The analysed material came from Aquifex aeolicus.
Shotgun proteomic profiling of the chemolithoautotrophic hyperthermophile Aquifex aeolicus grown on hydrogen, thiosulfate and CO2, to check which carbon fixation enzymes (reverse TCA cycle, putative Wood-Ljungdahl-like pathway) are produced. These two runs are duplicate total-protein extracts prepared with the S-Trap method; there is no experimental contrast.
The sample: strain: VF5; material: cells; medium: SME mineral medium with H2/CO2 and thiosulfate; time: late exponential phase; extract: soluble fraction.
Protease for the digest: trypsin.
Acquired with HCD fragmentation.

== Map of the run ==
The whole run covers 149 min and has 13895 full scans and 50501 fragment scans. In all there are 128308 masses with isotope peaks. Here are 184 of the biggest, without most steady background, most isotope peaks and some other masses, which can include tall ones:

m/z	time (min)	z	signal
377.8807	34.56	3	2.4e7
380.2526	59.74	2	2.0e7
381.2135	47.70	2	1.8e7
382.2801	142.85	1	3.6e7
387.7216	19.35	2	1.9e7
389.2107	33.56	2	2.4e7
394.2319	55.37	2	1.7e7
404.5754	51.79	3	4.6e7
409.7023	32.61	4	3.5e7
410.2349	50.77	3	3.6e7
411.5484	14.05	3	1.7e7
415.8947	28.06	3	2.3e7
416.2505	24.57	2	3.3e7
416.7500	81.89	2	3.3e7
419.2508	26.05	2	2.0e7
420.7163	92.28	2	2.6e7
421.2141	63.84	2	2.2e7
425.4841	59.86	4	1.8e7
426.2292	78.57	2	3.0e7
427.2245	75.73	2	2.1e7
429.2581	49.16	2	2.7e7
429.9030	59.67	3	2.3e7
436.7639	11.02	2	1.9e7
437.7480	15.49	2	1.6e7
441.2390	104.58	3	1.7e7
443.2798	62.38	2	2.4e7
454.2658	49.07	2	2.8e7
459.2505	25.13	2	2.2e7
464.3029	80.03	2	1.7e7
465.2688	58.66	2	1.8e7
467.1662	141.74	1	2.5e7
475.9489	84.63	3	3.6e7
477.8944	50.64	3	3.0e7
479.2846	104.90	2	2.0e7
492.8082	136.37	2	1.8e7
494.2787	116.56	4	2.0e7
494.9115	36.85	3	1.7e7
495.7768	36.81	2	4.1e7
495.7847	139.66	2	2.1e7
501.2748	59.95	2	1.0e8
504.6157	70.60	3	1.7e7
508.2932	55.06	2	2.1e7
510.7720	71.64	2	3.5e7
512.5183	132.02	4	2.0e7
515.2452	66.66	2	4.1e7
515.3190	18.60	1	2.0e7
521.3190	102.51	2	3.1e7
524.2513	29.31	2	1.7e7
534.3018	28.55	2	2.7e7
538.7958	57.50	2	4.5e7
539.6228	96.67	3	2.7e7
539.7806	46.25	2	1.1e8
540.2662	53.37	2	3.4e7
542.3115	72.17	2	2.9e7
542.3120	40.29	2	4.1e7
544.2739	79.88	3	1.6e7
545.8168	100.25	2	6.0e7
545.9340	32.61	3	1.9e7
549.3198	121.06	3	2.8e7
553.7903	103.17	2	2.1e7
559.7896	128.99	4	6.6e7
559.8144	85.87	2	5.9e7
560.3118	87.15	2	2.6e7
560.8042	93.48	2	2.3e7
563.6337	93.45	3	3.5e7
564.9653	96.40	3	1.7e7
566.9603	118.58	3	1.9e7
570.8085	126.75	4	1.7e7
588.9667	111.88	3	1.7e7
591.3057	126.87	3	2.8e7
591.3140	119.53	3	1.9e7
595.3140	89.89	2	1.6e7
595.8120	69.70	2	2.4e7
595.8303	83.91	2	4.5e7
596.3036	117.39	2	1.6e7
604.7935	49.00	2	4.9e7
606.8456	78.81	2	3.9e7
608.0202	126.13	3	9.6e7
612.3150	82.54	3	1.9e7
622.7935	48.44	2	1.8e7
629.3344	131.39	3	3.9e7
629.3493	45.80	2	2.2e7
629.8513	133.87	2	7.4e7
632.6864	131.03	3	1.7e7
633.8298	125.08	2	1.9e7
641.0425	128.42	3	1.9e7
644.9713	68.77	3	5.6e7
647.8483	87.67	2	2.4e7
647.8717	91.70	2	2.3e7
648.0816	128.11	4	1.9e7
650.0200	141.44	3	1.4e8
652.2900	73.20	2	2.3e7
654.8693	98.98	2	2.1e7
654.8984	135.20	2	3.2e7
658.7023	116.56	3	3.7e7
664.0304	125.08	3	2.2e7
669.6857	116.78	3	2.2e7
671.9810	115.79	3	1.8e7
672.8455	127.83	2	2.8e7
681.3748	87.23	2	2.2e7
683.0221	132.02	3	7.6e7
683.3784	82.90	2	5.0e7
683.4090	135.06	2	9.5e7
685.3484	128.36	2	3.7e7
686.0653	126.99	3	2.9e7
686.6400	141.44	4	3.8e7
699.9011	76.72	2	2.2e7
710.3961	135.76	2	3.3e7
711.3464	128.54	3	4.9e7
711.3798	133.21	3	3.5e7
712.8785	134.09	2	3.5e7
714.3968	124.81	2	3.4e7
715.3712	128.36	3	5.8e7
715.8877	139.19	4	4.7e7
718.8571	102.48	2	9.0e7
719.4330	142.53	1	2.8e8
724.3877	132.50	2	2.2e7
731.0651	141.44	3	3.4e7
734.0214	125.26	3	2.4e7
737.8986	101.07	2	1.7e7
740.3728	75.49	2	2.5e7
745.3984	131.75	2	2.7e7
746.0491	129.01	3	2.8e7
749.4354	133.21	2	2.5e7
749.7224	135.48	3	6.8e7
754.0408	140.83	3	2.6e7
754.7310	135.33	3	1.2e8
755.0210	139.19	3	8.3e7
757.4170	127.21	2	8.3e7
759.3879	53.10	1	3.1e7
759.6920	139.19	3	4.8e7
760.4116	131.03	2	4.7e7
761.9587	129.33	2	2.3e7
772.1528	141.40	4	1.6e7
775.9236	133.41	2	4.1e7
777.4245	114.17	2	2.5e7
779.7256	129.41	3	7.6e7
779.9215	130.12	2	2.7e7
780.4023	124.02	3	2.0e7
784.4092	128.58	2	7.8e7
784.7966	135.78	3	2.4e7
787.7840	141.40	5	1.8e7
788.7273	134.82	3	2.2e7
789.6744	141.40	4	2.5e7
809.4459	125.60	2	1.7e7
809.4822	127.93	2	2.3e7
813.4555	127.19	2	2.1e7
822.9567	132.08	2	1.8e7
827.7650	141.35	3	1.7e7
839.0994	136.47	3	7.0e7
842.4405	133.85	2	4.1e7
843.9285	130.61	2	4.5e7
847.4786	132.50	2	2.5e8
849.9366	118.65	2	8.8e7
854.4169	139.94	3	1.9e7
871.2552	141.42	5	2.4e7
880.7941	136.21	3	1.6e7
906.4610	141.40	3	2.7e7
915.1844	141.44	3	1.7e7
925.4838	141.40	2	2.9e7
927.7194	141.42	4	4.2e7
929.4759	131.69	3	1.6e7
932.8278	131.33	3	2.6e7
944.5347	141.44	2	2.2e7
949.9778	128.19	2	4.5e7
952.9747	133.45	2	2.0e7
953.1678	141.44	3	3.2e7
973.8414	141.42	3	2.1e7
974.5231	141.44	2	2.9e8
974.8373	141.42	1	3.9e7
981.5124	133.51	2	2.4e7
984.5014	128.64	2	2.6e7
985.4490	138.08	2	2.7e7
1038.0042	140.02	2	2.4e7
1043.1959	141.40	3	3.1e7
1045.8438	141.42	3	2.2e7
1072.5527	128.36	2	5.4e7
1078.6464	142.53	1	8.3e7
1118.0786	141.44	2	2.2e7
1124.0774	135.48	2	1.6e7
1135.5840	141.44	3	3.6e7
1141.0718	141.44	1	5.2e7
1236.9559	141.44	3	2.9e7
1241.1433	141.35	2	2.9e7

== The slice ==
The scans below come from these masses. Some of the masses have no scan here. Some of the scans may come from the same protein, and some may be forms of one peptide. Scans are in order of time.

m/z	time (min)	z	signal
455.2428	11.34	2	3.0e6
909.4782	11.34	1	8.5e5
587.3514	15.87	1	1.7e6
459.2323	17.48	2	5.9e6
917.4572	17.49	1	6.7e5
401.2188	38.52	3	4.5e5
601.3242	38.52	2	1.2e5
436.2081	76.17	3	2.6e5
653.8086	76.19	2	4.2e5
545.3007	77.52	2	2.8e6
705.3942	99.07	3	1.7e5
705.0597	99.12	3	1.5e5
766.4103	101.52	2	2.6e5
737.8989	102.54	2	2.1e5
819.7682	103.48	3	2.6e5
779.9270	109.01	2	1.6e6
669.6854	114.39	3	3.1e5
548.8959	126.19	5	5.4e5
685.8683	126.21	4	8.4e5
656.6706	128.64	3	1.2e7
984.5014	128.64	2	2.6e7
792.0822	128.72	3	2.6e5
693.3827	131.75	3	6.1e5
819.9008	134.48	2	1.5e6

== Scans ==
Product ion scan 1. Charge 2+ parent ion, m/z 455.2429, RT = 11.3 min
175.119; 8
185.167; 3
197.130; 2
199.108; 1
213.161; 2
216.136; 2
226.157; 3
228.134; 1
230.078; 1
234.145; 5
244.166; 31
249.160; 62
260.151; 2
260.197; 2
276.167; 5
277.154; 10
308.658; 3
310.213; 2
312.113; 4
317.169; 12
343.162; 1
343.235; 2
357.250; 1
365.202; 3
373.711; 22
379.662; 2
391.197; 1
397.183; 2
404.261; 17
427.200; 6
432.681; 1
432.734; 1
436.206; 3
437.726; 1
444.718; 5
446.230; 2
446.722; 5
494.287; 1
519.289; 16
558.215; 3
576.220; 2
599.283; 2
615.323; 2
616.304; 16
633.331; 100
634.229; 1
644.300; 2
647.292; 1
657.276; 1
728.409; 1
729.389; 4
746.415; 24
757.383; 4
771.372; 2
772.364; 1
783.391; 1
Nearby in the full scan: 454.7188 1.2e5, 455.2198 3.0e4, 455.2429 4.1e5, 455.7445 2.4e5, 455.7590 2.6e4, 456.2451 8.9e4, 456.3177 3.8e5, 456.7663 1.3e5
Labelled peaks:
- 633.331: y5
- 249.160: a2
- 746.415: y6
- 373.711: y6 2+
- 404.261: y3
- 519.289: y4
- 616.304: b5-H2O
- 317.169: y5 2+
- 277.154: b2
- 175.119: y1
- 276.167: y2
- 729.389: y6-NH3
- 308.658: b5-H2O 2+
- 365.202: y6-NH3 2+
- 260.151: y4 2+
- 615.323: y5-H2O
- 228.134: int LN
- 230.078: int ND
- 391.197: b3
- 343.162: int LND
- 728.409: y6-H2O
Rank 1: YLNDKTR - very high
From: Succinyl-CoA ligase alpha subunit (sucD1, O67729)

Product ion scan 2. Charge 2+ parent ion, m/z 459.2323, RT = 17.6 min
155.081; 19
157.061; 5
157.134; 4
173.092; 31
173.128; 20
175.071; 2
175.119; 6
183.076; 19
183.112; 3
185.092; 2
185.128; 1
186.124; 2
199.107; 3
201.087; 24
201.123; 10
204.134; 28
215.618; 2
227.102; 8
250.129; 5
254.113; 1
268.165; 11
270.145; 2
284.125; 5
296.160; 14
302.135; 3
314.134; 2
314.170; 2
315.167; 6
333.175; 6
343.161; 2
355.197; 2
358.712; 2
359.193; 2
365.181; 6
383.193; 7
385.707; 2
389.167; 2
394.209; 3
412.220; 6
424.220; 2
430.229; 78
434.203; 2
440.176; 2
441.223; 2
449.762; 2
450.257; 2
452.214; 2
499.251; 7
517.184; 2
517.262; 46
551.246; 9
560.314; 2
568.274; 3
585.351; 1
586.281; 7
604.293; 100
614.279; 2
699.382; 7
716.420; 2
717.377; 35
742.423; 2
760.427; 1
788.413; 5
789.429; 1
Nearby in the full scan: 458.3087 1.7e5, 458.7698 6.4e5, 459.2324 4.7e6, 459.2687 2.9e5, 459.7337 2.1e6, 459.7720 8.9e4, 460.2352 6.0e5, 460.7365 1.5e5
Labelled peaks:
- 604.293: y6
- 430.229: y4
- 517.262: y5
- 717.377: y7
- 173.092: a2
- 204.134: y2
- 201.087: b2
- 173.128: int LS-CO
- 183.076: b2-H2O
- 296.160: b3-H2O
- 201.123: int LS
- 227.102: int PE
- 499.251: y5-H2O
- 586.281: y6-H2O
- 383.193: b4-H2O
- 412.220: y4-H2O
- 333.175: y3
- 315.167: y3-H2O
- 157.061: int SS-H2O
- 250.129: y5-H2O 2+
- 788.413: y8
- 284.125: int PEG
- 157.134: int AL-CO
- 183.112: int LS-H2O
- 199.107: int PE-CO
- 186.124: y2-H2O
- 175.071: int SS
- 185.092: int SP
- 314.170: b3
- 314.134: int SPE
- 359.193: y7 2+
- 385.707: y8-H2O 2+
- 215.618: y4 2+
- 185.128: int AL
Rank 1: EALSSPEGK - very high
From: Succinyl-CoA ligase alpha subunit (sucD1, O67729)

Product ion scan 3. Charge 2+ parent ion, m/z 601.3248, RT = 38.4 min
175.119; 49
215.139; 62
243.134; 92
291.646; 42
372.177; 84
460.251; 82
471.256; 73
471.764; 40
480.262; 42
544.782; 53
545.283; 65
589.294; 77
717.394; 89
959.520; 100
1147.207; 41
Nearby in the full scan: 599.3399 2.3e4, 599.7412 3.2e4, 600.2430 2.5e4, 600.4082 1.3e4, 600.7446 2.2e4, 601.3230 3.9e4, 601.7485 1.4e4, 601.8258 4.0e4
Labelled peaks:
- 959.520: y8
- 243.134: b2
- 717.394: y6
- 372.177: b3
- 460.251: y4
- 589.294: y5
- 471.256: y8-H2O 2+
- 545.283: y9 2+ M+1
- 215.139: a2
- 544.782: y9 2+
- 175.119: y1
- 480.262: y8 2+
Rank 1: IEELKEGVER - very high
From: Aminotransferase (AspC family) (aspC3, O66737)

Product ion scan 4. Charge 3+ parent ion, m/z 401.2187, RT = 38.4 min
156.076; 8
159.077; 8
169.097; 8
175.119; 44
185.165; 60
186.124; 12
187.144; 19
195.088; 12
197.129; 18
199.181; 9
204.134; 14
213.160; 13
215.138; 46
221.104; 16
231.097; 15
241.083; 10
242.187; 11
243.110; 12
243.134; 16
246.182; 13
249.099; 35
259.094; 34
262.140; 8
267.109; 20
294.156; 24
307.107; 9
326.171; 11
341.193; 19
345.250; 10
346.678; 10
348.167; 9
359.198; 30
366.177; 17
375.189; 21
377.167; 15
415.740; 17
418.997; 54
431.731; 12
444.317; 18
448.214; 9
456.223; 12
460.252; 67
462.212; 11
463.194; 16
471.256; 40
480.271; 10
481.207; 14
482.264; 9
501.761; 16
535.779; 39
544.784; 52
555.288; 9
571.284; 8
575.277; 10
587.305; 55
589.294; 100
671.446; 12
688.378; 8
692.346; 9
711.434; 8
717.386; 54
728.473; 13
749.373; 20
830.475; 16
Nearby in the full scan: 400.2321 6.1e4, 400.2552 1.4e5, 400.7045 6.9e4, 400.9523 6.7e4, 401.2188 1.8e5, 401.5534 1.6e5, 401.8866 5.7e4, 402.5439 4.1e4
The same neutral mass as scan 3, in a different charge state and at about the same time. Shared peaks include that scan's b2, y1, y4, y5, y6 and y9 2+.
Labelled peaks:
- 589.294: y5
- 460.252: y4
- 717.386: y6
- 544.784: y9 2+
- 215.138: a2
- 175.119: y1
- 471.256: y8-H2O 2+
- 535.779: y9-H2O 2+
- 359.198: y6 2+
- 415.740: y7 2+
- 243.134: b2
- 830.475: y7
- 571.284: y5-H2O
Rank 1: IEELKEGVER - very high
From: Aminotransferase (AspC family) (aspC3, O66737)

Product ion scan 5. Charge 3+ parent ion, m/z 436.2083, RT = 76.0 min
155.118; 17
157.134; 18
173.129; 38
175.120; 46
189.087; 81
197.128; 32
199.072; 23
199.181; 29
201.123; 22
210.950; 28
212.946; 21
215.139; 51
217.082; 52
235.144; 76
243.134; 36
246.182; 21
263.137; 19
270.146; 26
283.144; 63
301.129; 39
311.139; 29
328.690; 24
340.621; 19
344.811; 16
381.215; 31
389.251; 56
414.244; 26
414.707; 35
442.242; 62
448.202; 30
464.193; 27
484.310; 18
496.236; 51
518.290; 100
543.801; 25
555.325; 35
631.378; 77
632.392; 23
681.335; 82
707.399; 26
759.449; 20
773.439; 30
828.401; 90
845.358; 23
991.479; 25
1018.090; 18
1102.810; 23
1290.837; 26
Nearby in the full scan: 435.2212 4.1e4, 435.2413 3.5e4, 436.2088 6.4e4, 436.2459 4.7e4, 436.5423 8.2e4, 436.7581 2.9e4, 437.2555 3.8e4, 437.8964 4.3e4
Labelled peaks:
- 828.401: y6
- 681.335: y5
- 189.087: a2
- 217.082: b2
- 496.236: y7 2+
- 414.707: y6 2+
- 381.215: y3
- 448.202: int FYH
- 464.193: int YHY
- 991.479: y7
- 199.072: b2-H2O
- 201.123: y2-NH3
Rank 1: DTVYFYHYAK - very high
From: Succinyl-CoA ligase alpha subunit (sucD1, O67729)

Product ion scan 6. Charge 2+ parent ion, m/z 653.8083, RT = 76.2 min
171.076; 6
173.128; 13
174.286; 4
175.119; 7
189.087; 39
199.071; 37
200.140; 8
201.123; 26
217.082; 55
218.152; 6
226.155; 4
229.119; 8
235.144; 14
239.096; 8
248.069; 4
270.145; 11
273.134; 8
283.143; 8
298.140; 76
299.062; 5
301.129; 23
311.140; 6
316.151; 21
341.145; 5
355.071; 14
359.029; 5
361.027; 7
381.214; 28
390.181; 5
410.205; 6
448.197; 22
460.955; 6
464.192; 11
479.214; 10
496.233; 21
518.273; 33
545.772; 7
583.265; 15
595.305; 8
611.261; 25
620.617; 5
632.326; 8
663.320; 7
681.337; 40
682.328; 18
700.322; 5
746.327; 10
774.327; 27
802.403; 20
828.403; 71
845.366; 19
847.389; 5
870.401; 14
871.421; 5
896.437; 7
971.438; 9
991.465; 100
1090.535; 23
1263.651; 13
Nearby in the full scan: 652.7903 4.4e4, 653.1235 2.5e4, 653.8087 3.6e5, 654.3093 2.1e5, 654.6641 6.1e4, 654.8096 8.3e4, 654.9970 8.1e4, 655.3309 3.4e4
Same neutral mass as scan 5, at another charge and at about the same time. Shared peaks include that scan's b2, y3, y5, y6, y7 and y7 2+.
Labelled peaks:
- 991.465: y7
- 298.140: b3-H2O
- 828.403: y6
- 217.082: b2
- 681.337: y5
- 189.087: a2
- 199.071: b2-H2O
- 518.273: y4
- 381.214: y3
- 201.123: y2-NH3
- 611.261: int YFYH
- 301.129: int YH
- 1090.535: y8
- 448.197: int FYH
- 316.151: b3
- 496.233: y7 2+
- 464.192: int YHY
- 479.214: b4
- 283.143: int YF-CO
- 200.140: y2-H2O
- 273.134: int YH-CO
- 545.772: y8 2+
- 218.152: y2
- 410.205: int VYF
- 311.140: int YF
Rank 1: DTVYFYHYAK - very high
From: Succinyl-CoA ligase alpha subunit (sucD1, O67729)

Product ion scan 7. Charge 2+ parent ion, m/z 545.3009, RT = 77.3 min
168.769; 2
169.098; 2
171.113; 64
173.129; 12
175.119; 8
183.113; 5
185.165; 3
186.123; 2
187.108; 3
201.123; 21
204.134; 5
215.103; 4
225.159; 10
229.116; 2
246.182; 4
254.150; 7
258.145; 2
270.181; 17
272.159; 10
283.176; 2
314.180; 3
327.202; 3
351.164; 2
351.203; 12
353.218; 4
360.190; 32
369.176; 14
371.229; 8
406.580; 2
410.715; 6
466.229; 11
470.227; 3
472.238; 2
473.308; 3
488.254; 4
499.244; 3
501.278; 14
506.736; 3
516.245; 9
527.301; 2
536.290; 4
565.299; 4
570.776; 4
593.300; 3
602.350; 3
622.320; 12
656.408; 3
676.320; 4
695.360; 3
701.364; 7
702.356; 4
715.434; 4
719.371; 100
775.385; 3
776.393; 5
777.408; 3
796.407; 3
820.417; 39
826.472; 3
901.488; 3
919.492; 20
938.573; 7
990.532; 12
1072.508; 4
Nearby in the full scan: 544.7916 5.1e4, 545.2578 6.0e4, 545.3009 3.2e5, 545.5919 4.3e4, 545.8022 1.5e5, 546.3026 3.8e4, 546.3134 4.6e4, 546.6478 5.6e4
Labelled peaks:
- 719.371: y7
- 171.113: b2
- 820.417: y8
- 360.190: y7 2+
- 201.123: int VT
- 919.492: y9
- 270.181: b3
- 369.176: int PGVD
- 990.532: y10
- 622.320: y6
- 351.203: y3
- 173.129: int VT-CO
- 466.229: y4
- 272.159: int AVT
- 516.245: int PGVDF
- 371.229: b4
- 254.150: int PGV
- 701.364: y7-H2O
- 410.715: y8 2+
- 204.134: y2
- 183.113: int VT-H2O
- 536.290: prec-H2O 2+
- 565.299: y5
- 353.218: b4-H2O
- 215.103: int VD
- 187.108: y2-NH3
- 186.123: y2-H2O
Rank 1: VAVTPGVDFGK - very high
From: Aminotransferase (AspC family) (aspC3, O66737)

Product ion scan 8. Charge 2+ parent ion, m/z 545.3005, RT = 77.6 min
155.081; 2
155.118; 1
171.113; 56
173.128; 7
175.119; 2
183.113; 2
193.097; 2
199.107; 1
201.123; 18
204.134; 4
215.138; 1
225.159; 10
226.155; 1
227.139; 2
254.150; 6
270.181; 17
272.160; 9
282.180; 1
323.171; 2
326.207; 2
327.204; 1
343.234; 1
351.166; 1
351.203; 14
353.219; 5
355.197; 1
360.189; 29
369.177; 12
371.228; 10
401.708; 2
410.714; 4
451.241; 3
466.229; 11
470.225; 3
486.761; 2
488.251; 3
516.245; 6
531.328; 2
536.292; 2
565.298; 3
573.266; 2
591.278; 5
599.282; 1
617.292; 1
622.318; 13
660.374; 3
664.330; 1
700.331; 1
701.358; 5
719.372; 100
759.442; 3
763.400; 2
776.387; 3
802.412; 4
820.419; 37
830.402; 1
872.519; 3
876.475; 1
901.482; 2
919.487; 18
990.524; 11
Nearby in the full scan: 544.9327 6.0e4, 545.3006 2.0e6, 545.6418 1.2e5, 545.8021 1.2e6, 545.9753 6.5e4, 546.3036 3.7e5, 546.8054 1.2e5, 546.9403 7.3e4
The same precursor as scan 7 and at about the same time. Shared peaks include that scan's y5, y6, y7, y7 2+, y8, y8 2+, y9 and y10.
Labelled peaks:
- 719.372: y7
- 171.113: b2
- 820.419: y8
- 360.189: y7 2+
- 201.123: int VT
- 919.487: y9
- 270.181: b3
- 351.203: y3
- 622.318: y6
- 369.177: int PGVD
- 990.524: y10
- 466.229: y4
- 371.228: b4
- 272.160: int AVT
- 173.128: int VT-CO
- 254.150: int PGV
- 516.245: int PGVDF
- 701.358: y7-H2O
- 353.219: b4-H2O
- 410.714: y8 2+
- 802.412: y8-H2O
- 204.134: y2
- 565.298: y5
- 451.241: y9-H2O 2+
- 401.708: y8-H2O 2+
- 536.292: prec-H2O 2+
- 183.113: int VT-H2O
- 901.482: y9-H2O
- 155.081: int PG
- 486.761: y10-H2O 2+
- 573.266: int PGVDFG
- 343.234: a4
- 355.197: int VTPG
- 199.107: int TP
Rank 1: VAVTPGVDFGK - very high
From: Aminotransferase (AspC family) (aspC3, O66737)

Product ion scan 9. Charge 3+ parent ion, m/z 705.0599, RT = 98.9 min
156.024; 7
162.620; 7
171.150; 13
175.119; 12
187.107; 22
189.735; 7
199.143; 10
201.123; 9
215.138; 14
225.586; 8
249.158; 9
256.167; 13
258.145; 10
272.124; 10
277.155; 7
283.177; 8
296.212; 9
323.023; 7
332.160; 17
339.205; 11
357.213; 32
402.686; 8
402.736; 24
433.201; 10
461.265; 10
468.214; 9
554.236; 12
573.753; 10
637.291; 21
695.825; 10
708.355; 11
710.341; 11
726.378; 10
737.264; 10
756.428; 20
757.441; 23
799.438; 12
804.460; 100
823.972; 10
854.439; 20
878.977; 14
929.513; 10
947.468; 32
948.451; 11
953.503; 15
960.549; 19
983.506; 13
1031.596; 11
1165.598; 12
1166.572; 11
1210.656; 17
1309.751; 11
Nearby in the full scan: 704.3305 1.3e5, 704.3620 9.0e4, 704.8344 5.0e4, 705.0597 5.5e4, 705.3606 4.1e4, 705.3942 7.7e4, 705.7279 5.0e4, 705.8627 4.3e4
Labelled peaks:
- 804.460: y7
- 357.213: b4
- 402.736: y7 2+
- 960.549: y9
- 1210.656: b14
- 878.977: y18 2+
- 256.167: b3
- 983.506: b11
- 339.205: b4-H2O
- 1031.596: y10
- 461.265: y4
- 258.145: int GVT
- 929.513: y19 2+
- 283.177: int PGK
Rank 1: VGVTPGKGGTEVAGVPVFNTVK - high
From: Succinyl-CoA ligase alpha subunit (sucD1, O67729)

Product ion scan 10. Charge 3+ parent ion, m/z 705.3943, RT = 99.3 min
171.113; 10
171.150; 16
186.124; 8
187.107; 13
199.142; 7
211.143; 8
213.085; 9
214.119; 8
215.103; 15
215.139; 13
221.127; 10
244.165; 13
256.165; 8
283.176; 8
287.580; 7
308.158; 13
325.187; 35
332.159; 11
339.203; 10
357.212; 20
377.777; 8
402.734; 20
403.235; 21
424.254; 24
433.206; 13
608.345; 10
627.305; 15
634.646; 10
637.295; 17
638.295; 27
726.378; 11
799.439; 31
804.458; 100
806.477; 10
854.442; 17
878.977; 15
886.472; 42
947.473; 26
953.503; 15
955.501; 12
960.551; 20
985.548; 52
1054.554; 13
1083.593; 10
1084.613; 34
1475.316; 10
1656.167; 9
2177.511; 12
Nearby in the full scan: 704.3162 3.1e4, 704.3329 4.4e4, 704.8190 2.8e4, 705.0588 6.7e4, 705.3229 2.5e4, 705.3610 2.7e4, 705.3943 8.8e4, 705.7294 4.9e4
Labelled peaks:
- 804.458: y7
- 325.187: int AGVP
- 403.235: y7 2+ M+1
- 357.212: b4
- 402.734: y7 2+
- 960.551: y9
- 878.977: y18 2+
- 608.345: y5
- 339.203: b4-H2O
- 283.176: int PGK
- 256.165: b3
Rank 1: VGVTPGKGGTEVAGVPVFNTVK at M+1 - low
From: Succinyl-CoA ligase alpha subunit (sucD1, O67729), if the peptide is right

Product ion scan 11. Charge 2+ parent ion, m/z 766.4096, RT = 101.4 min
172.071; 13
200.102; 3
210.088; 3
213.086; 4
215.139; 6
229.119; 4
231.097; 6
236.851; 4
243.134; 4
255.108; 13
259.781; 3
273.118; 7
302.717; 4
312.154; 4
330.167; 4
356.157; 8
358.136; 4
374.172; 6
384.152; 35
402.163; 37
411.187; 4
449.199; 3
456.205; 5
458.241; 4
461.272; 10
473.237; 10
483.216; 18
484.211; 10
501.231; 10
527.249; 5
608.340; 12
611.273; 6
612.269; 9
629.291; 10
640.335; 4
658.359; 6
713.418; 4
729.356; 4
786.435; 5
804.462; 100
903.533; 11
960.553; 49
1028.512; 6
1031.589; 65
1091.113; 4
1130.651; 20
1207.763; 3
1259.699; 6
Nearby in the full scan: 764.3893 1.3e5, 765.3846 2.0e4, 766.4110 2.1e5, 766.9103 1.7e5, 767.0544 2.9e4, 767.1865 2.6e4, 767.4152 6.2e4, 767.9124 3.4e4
Against scan 9, this peptide measures about 581.35 Da lighter. The peaks in common include that scan's y4, y7, y9 and y10. Shifted by that mass: scan 9's b11 to 402.163 (b4 here), b14 to 629.291 (b7 here).
Labelled peaks:
- 804.462: y7
- 1031.589: y10
- 960.553: y9
- 402.163: b4
- 384.152: b4-H2O
- 1130.651: y11
- 483.216: b5-H2O
- 255.108: b3-H2O
- 172.071: b2
- 608.340: y5
- 903.533: y8
- 461.272: y4
- 501.231: b5
- 629.291: b7
- 473.237: a5
- 273.118: b3
- 231.097: int TE
- 1259.699: y12
- 611.273: b7-H2O
- 658.359: int PVFNTV
- 312.154: int TEV-H2O
- 213.086: int TE-H2O
- 229.119: int EV
- 458.241: int PVFN
- 330.167: int TEV
Rank 1: [+57.0215]-GGTEVAGVPVFNTVK - moderate
From: Succinyl-CoA ligase alpha subunit (sucD1, O67729), if the peptide is right

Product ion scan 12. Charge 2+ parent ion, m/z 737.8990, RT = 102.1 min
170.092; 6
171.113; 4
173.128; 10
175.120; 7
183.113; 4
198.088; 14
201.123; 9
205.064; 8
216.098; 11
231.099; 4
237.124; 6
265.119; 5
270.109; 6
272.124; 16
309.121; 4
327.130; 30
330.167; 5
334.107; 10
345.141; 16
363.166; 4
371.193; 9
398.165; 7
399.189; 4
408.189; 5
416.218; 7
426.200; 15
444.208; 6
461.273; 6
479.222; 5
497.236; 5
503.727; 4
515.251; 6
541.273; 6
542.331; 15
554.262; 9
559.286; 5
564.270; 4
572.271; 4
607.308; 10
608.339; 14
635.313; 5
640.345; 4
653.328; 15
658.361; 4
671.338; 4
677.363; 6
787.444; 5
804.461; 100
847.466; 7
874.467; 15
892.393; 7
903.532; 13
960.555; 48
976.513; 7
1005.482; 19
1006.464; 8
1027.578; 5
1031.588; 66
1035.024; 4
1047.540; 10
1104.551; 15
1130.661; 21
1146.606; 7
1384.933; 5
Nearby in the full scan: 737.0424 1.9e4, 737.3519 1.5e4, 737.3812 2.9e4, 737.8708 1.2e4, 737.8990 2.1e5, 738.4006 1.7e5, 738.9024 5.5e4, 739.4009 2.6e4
Compared with scan 9, the neutral mass is about 638.37 Da lighter. Recurring here: that scan's y4, y7, y9 and y10. Shifted by that mass: scan 9's b11 to 345.141 (b4 here), b14 to 572.271 (b7 here).
Labelled peaks:
- 804.461: y7
- 1031.588: y10
- 960.555: y9
- 327.130: b4-H2O
- 1130.661: y11
- 345.141: b4
- 653.328: b8-H2O
- 426.200: b5-H2O
- 198.088: b3-H2O
- 608.339: y5
- 903.532: y8
- 216.098: b3
- 173.128: int TV-CO
- 201.123: int TV
- 554.262: b7-H2O
- 416.218: a5
- 461.273: y4
- 515.251: b6
- 444.208: b5
- 497.236: b6-H2O
- 330.167: int TEV
- 787.444: y7-NH3
- 559.286: int PVFNT
- 572.271: b7
- 658.361: int PVFNTV
- 183.113: int TV-H2O
- 231.099: int TE
- 171.113: int VA
- 671.338: b8
- 363.166: int FNT
Rank 1: GGTEVAGVPVFNTVK - very high
From: Succinyl-CoA ligase alpha subunit (sucD1, O67729)

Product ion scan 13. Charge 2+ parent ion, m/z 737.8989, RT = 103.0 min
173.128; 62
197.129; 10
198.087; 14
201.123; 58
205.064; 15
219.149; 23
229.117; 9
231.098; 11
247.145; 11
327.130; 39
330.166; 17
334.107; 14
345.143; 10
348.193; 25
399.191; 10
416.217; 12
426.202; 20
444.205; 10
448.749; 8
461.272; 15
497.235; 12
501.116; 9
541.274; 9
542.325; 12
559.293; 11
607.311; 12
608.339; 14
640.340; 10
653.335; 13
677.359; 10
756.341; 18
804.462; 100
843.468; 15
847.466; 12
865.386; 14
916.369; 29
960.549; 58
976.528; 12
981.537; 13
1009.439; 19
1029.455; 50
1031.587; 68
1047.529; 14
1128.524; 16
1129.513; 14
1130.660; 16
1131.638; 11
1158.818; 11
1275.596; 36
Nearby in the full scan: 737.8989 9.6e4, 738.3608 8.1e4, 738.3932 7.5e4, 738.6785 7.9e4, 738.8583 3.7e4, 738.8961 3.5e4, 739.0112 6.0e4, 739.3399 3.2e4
Same precursor as scan 12. Shared peaks include that scan's b4, b5, y4, y5, y7, y9, y10 and y11.
Labelled peaks:
- 804.462: y7
- 1031.587: y10
- 960.549: y9
- 327.130: b4-H2O
- 426.202: b5-H2O
- 330.166: int TEV
- 1130.660: y11
- 461.272: y4
- 608.339: y5
- 198.087: b3-H2O
- 416.217: a5
- 497.235: b6-H2O
- 444.205: b5
- 345.143: b4
Rank 1: GGTEVAGVPVFNTVK - high
From: Succinyl-CoA ligase alpha subunit (sucD1, O67729)

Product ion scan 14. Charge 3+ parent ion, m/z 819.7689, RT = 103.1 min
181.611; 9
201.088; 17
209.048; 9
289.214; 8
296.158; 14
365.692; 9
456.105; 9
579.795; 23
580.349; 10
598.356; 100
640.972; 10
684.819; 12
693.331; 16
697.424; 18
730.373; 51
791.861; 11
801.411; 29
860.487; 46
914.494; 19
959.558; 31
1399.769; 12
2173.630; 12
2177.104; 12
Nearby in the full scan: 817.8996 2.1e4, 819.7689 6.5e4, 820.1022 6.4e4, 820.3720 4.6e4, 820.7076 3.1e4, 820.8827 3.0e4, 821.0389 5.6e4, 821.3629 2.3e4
Labelled peaks:
- 598.356: y6
- 860.487: y8
- 959.558: y9
- 697.424: y7
- 201.088: b2
- 693.331: b14 2+
- 296.158: b3-H2O
- 684.819: b14-NH3 2+
- 580.349: y6-H2O
Rank 1: EALSSPEGKDVNTGLVYVPPASVK - high
From: Succinyl-CoA ligase alpha subunit (sucD1, O67729)

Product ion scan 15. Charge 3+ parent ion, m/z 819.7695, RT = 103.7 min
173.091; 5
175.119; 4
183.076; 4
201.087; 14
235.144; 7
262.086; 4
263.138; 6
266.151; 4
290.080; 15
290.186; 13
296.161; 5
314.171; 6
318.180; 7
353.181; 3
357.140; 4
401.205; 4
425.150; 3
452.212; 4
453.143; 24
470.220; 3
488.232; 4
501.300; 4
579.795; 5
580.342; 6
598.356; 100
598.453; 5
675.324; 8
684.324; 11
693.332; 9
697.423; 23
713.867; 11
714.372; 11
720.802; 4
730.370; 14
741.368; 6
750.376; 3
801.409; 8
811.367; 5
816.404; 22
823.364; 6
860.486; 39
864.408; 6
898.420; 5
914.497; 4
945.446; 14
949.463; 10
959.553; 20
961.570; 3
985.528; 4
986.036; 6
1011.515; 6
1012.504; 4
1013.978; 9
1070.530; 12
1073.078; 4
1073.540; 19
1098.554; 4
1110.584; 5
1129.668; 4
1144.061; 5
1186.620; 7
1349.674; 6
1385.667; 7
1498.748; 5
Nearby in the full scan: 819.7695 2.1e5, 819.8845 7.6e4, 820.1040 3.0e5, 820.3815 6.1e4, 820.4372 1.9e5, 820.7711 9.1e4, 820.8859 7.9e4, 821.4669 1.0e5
The same precursor as scan 14. Recurring here: that scan's b2, b14 2+, y6, y7, y8 and y9.
Labelled peaks:
- 598.356: y6
- 860.486: y8
- 697.423: y7
- 959.553: y9
- 201.087: b2
- 684.324: b14-H2O 2+
- 693.332: b14 2+
- 235.144: int VY-CO
- 1385.667: b14
- 986.036: y19 2+ M+1
- 314.171: b3
- 580.342: y6-H2O
- 263.138: int VY
- 741.368: b15-NH3 2+
- 173.091: a2
- 296.161: b3-H2O
- 1498.748: b15
- 501.300: y5
- 1129.668: y11
- 401.205: b4
- 183.076: b2-H2O
- 488.232: b5
- 266.151: int PPA
- 985.528: y19 2+
- 353.181: int PPAS
- 470.220: b5-H2O
Rank 1: EALSSPEGKDVNTGLVYVPPASVK - high
From: Succinyl-CoA ligase alpha subunit (sucD1, O67729)

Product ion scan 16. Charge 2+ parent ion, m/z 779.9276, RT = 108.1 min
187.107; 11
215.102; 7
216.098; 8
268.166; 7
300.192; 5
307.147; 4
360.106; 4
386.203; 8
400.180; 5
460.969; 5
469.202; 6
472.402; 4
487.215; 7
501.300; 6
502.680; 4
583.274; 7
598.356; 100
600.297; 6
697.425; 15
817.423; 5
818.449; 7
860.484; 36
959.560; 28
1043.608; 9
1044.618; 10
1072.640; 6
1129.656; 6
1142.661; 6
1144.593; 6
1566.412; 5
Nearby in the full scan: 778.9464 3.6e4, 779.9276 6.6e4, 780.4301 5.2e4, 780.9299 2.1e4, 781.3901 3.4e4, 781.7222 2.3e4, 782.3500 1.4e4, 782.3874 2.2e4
Compared with scan 14, the neutral mass is about 898.44 Da lighter. Recurring here: that scan's y6, y7, y8 and y9.
Labelled peaks:
- 598.356: y6
- 860.484: y8
- 959.560: y9
- 697.425: y7
- 187.107: a2
- 216.098: int NT
- 386.203: int NTGL
- 487.215: b5
- 215.102: b2
- 583.274: b6-NH3
- 501.300: y5
- 600.297: b6
- 1072.640: y10
- 1129.656: y11
- 469.202: b5-H2O
Rank 1: DVNTGLVYVPPASVK - very high
From: Succinyl-CoA ligase alpha subunit (sucD1, O67729)

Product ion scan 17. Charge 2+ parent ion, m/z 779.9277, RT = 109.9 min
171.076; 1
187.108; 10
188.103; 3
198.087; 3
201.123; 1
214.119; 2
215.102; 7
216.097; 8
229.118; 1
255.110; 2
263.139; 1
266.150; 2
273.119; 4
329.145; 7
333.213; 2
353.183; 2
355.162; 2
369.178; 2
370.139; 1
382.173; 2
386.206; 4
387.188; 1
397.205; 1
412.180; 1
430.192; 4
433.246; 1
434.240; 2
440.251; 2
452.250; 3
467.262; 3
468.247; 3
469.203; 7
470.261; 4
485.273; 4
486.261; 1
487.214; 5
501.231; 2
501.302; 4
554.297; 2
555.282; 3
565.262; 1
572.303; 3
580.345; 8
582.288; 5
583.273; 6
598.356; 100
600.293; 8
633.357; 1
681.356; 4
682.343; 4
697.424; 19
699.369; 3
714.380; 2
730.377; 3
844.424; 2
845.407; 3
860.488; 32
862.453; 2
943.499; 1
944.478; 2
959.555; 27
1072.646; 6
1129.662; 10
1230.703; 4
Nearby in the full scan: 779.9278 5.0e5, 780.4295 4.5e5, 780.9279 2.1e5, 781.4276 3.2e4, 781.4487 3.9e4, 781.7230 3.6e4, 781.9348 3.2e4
Same precursor as scan 16, but 2 min later. Shared peaks include scan 16's b6, y5, y6, y7, y8, y9, y10 and y11.
Labelled peaks:
- 598.356: y6
- 860.488: y8
- 959.555: y9
- 697.424: y7
- 1129.662: y11
- 187.108: a2
- 216.097: int NT
- 600.293: b6
- 580.345: y6-H2O
- 469.203: b5-H2O
- 215.102: b2
- 329.145: b3
- 1072.646: y10
- 583.273: b6-NH3
- 582.288: b6-H2O
- 487.214: b5
- 386.206: int NTGL
- 430.192: b4
- 682.343: b7-NH3
- 1230.703: y12
- 501.302: y5
- 273.119: int NTG
- 681.356: b7-H2O
- 845.407: b8-NH3
- 198.087: int NT-H2O
- 452.250: int PPASV
- 699.369: b7
- 188.103: int NT-CO
- 572.303: a6
- 333.213: y3
- 353.183: int PPAS
- 266.150: int PPA
- 944.478: b9-NH3
- 214.119: int VN
- 255.110: int NTG-H2O
- 844.424: b8-H2O
- 433.246: int GLVY
- 263.139: int VY
- 412.180: b4-H2O
Rank 1: DVNTGLVYVPPASVK - very high
From: Succinyl-CoA ligase alpha subunit (sucD1, O67729)

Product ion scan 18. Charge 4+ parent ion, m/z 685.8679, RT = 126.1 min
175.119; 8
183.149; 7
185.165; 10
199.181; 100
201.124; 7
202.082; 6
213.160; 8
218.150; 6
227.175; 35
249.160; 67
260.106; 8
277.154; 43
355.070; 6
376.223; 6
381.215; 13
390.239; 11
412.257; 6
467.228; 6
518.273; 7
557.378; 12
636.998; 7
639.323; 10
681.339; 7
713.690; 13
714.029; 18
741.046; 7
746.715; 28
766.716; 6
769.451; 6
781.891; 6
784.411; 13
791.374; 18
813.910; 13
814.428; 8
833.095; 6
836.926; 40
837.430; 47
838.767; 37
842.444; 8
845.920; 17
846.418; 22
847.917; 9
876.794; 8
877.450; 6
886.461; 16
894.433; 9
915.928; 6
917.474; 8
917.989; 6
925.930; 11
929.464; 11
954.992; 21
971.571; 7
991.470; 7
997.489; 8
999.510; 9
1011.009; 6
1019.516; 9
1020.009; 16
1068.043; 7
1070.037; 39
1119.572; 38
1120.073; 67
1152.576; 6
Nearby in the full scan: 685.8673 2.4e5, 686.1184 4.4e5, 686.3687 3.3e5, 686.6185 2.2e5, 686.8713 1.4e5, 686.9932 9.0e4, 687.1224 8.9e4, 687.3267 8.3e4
Relative to scan 5, this peptide measures about 1433.84 Da heavier. Shared peaks include that scan's y3, y5 and y7.
Labelled peaks:
- 199.181: a2
- 1120.073: y18 2+ M+1
- 249.160: int IY-CO
- 837.430: y13 2+ M+1
- 277.154: int IY
- 836.926: y13 2+
- 1070.037: y17 2+
- 1119.572: y18 2+
- 838.767: y20 3+
- 227.175: b2
- 746.715: y18 3+
- 954.992: y15 2+
- 714.029: y17 3+ M+1
- 1020.009: y16 2+ M+1
- 886.461: y14 2+
- 784.411: y19 3+
- 381.215: y3
- 713.690: y17 3+
- 390.239: b3
- 185.165: int IV-CO
- 1019.516: y16 2+
- 213.160: int IV
- 518.273: y4
- 636.998: y15 3+
- 201.124: y2-NH3
- 681.339: y5
- 991.470: y7
- 218.150: y2
- 376.223: int YIV
- 1011.009: y16-NH3 2+
- 467.228: int VTEH
- 877.450: y14-H2O 2+
Rank 1: LIYIVTEHVPIRDTVYFYHYAK - very high
From: Succinyl-CoA ligase alpha subunit (sucD1, O67729)

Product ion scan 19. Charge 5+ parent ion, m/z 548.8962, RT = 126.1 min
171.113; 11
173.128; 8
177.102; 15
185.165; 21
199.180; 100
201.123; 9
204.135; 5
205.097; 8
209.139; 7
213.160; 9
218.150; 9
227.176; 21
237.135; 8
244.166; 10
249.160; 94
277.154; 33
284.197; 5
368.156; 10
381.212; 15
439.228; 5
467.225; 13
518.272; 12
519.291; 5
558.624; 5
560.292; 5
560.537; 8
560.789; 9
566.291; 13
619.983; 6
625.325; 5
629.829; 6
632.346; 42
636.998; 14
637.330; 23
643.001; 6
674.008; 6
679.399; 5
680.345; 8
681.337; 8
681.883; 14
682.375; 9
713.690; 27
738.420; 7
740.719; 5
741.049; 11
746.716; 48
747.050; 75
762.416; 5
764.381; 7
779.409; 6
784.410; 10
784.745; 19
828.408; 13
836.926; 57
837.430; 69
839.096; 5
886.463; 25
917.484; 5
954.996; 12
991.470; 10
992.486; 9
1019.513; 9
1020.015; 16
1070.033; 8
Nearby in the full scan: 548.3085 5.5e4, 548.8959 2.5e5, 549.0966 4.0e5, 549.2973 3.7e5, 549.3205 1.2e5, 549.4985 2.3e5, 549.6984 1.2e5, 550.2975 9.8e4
The same neutral mass as scan 18, at another charge and at about the same time. Shared peaks include scan 18's y14 2+, y15 2+, y15 3+, y16 2+, y17 2+, y17 3+, y18 3+ and y19 3+.
Labelled peaks:
- 199.180: a2
- 747.050: y18 3+ M+1
- 837.430: y13 2+ M+1
- 836.926: y13 2+
- 746.716: y18 3+
- 713.690: y17 3+
- 886.463: y14 2+
- 637.330: y15 3+ M+1
- 227.176: b2
- 784.745: y19 3+ M+1
- 1020.015: y16 2+ M+1
- 381.212: y3
- 636.998: y15 3+
- 828.408: y6
- 467.225: int VTEH
- 518.272: y4
- 954.996: y15 2+
- 368.156: int TEH
- 991.470: y7
- 784.410: y19 3+
- 201.123: y2-NH3
- 1019.513: y16 2+
- 218.150: y2
- 1070.033: y17 2+
- 681.337: y5
Rank 1: LIYIVTEHVPIRDTVYFYHYAK - very high
From: Succinyl-CoA ligase alpha subunit (sucD1, O67729)

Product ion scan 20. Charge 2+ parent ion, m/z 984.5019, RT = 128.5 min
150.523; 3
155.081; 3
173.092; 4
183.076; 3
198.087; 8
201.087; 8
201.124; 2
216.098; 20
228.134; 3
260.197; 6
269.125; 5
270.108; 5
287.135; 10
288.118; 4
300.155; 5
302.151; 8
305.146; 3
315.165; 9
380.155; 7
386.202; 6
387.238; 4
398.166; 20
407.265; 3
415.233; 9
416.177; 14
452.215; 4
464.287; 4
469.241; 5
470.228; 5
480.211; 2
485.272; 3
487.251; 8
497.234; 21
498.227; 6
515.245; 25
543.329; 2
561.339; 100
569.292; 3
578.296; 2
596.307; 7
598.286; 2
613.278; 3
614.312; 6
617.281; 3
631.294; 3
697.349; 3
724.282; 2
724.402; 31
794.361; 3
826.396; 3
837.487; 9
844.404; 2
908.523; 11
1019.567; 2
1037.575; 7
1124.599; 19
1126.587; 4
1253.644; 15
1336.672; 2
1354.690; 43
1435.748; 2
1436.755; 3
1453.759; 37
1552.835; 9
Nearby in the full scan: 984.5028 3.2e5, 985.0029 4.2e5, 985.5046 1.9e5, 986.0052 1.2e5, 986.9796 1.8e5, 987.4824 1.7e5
Labelled peaks:
- 561.339: y5
- 1354.690: y12
- 1453.759: y13
- 724.402: y6
- 515.245: b5
- 497.234: b5-H2O
- 216.098: int SQ
- 398.166: b4-H2O
- 1124.599: y10
- 1253.644: y11
- 416.177: b4
- 908.523: y8
- 287.135: int ASQ
- 1552.835: y14
- 315.165: int SQV
- 837.487: y7
- 415.233: int PGFI
- 201.087: b2
- 198.087: int SQ-H2O
- 302.151: int PGF
- 487.251: a5
- 596.307: b6-H2O
- 1037.575: y9
- 386.202: int ASQV
- 260.197: y2
- 614.312: b6
- 270.108: b3-H2O
- 269.125: int ASQ-H2O
- 173.092: a2
- 288.118: b3
- 464.287: y4
- 826.396: b8-H2O
- 228.134: int QV
- 183.076: b2-H2O
- 155.081: int PG
- 407.265: y3
- 697.349: b7-H2O
- 1436.755: y13-H2O M+1
- 1435.748: y13-H2O
- 1336.672: y12-H2O
- 201.124: int VT
- 844.404: b8
Rank 1: EASQVVTESEALYPGFIK - very high
From: Succinyl-CoA ligase alpha subunit (sucD1, O67729)

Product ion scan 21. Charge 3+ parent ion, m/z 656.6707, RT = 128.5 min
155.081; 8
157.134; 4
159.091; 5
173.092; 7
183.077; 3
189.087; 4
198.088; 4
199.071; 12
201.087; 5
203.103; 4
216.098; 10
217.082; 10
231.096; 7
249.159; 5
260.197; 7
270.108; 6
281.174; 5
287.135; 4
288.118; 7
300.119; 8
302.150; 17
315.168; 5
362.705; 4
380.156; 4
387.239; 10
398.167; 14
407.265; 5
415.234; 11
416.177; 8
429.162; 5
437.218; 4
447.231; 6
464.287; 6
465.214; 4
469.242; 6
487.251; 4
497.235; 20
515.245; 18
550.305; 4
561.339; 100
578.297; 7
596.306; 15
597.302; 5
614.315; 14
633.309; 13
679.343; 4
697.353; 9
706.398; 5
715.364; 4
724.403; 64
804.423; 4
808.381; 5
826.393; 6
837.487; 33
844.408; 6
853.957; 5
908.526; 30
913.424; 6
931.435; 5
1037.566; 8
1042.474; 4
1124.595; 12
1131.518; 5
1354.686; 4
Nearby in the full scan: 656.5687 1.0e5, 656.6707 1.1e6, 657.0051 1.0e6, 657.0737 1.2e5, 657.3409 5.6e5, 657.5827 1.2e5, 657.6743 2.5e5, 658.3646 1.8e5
The same neutral mass as scan 20, at another charge and at about the same time. Shared peaks include scan 20's y4, y5, y6, y7, y8, y9, y10 and y12.
Labelled peaks:
- 561.339: y5
- 724.403: y6
- 837.487: y7
- 908.526: y8
- 497.235: b5-H2O
- 515.245: b5
- 302.150: int PGF
- 596.306: b6-H2O
- 398.167: b4-H2O
- 614.315: b6
- 1124.595: y10
- 199.071: int ES-H2O
- 415.234: int PGFI
- 216.098: int SQ
- 217.082: int ES
- 697.353: b7-H2O
- 155.081: int PG
- 1037.566: y9
- 416.177: b4
- 260.197: y2
- 288.118: b3
- 231.096: int TE
- 173.092: a2
- 464.287: y4
- 826.393: b8-H2O
- 913.424: b9-H2O
- 844.408: b8
- 270.108: b3-H2O
- 201.087: b2
- 1131.518: b11
- 315.168: int SQV
- 931.435: b9
- 407.265: y3
- 281.174: y5 2+
- 465.214: int YPGF
- 715.364: b7
- 487.251: a5
- 1042.474: b10-H2O
- 287.135: int ASQ
- 203.103: int TE-CO
- 198.088: int SQ-H2O
- 1354.686: y12
- 362.705: y6 2+
- 189.087: int ES-CO
- 183.077: b2-H2O
Rank 1: EASQVVTESEALYPGFIK - very high
From: Succinyl-CoA ligase alpha subunit (sucD1, O67729)

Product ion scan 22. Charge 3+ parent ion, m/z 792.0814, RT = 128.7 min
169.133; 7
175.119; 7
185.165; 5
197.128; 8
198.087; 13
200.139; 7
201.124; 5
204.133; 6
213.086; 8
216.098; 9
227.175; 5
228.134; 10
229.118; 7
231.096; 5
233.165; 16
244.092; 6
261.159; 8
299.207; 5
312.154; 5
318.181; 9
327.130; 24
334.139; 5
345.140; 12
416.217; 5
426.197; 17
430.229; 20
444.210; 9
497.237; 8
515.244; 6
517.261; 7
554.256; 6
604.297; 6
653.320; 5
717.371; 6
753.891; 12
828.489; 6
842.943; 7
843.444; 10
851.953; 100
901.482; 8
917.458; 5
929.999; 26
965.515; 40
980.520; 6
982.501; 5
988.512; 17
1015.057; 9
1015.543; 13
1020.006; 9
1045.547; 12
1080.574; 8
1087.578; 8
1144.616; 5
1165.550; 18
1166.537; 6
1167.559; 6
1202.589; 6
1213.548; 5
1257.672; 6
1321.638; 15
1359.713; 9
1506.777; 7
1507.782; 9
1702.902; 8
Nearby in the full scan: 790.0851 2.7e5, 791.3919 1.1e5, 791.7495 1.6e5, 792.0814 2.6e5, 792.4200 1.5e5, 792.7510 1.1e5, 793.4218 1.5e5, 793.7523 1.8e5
Labelled peaks:
- 851.953: y16 2+
- 965.515: y19 2+
- 929.999: y18 2+
- 327.130: b4-H2O
- 430.229: y4
- 426.197: b5-H2O
- 198.087: b3-H2O
- 345.140: b4
- 1045.547: y10
- 753.891: y14 2+
- 843.444: y16-NH3 2+
- 228.134: int VAG
- 444.210: b5
- 216.098: b3
- 1507.782: y14 M+1
- 1359.713: y13
- 1015.057: y20 2+
- 1702.902: y16
- 197.128: int VP
- 213.086: int TE-H2O
- 901.482: y17 2+
- 497.237: b6-H2O
- 1506.777: y14
- 517.261: y5
- 169.133: int VP-CO
- 842.943: y16-H2O 2+
- 229.118: int EV
- 204.133: y2
- 604.297: y6
- 554.256: b7-H2O
- 717.371: y7
- 515.244: b6
- 231.096: int TE
- 1144.616: y11
- 201.124: int TV
- 917.458: y9
- 653.320: b8-H2O
- 416.217: a5
Rank 1: GGTEVAGVPVFNTVKEALSSPEGK at M+1 - very high
From: Succinyl-CoA ligase alpha subunit (sucD1, O67729)

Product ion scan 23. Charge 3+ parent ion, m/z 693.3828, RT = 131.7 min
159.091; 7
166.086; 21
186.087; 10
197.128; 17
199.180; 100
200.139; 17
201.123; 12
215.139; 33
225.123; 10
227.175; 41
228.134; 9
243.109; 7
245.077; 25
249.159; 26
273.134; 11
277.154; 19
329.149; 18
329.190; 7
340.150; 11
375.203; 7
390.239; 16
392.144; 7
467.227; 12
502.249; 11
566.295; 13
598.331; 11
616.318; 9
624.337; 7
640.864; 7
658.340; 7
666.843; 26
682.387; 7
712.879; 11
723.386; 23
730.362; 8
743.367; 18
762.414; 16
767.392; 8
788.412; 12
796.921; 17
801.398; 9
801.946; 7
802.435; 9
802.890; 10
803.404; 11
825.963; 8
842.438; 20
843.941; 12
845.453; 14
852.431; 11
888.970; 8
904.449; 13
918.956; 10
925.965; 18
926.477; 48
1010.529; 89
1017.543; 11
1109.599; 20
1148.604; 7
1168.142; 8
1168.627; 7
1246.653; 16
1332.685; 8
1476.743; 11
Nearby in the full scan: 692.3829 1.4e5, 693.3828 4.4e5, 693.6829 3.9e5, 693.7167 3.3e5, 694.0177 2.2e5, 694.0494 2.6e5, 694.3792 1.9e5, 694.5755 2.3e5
Compared with scan 18, this peptide measures about 662.32 Da lighter. The peaks in common include scan 18's b2 and b3. Moved by the same mass, divided by the ion's charge: that scan's y7 to 329.149 (y2 here), y18 2+ to 788.412 (y13 2+ here).
Labelled peaks:
- 199.180: a2
- 1010.529: y8
- 926.477: y15 2+
- 227.175: b2
- 166.086: y1
- 1109.599: y9
- 329.149: y2
- 1246.653: y10
- 390.239: b3
- 467.227: int VTEH
- 788.412: y13 2+
- 1476.743: y12
- 825.963: b14 2+
- 730.362: y12-NH3 2+
- 682.387: int PIRDTV
Rank 1: LIYIVTEHVPIRDTVYF - very high
From: Succinyl-CoA ligase alpha subunit (sucD1, O67729)

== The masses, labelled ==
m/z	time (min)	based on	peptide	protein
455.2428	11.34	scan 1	YLNDKTR	sucD1
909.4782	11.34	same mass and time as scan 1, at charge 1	YLNDKTR	sucD1
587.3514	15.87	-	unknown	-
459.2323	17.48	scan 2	EALSSPEGK	sucD1
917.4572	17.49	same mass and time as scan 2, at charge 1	EALSSPEGK	sucD1
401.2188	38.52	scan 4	IEELKEGVER	aspC3
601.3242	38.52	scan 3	IEELKEGVER	aspC3
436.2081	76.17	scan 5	DTVYFYHYAK	sucD1
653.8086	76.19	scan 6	DTVYFYHYAK	sucD1
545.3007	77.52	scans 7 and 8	VAVTPGVDFGK	aspC3
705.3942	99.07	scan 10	VGVTPGKGGTEVAGVPVFNTVK at M+1 (uncertain)	sucD1, if the peptide is right
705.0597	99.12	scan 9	VGVTPGKGGTEVAGVPVFNTVK	sucD1
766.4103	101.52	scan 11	[+57.0215]-GGTEVAGVPVFNTVK (uncertain)	sucD1, if the peptide is right
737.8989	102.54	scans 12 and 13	GGTEVAGVPVFNTVK	sucD1
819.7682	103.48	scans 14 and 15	EALSSPEGKDVNTGLVYVPPASVK	sucD1
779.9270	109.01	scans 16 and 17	DVNTGLVYVPPASVK	sucD1
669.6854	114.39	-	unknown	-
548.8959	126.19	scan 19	LIYIVTEHVPIRDTVYFYHYAK	sucD1
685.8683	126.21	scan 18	LIYIVTEHVPIRDTVYFYHYAK	sucD1
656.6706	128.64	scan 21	EASQVVTESEALYPGFIK	sucD1
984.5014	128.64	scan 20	EASQVVTESEALYPGFIK	sucD1
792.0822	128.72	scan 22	GGTEVAGVPVFNTVKEALSSPEGK at M+1	sucD1
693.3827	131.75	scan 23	LIYIVTEHVPIRDTVYF	sucD1
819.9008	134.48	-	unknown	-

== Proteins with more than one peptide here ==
- Scans 1, 2, 5, 6, 9, 12, 13, 14, 15, 16, 17, 18, 19, 20, 21, 22 and 23: 11 peptides of Succinyl-CoA ligase alpha subunit (sucD1, O67729). These scans cover residues 31-37, 47-110 and 123-144 of its 368 residues. Scans 10 and 11 may belong here too.
- Scans 3, 4, 7 and 8: 2 peptides of Aminotransferase (AspC family) (aspC3, O66737). These scans cover residues 330-340 and 355-364 of its 373 residues.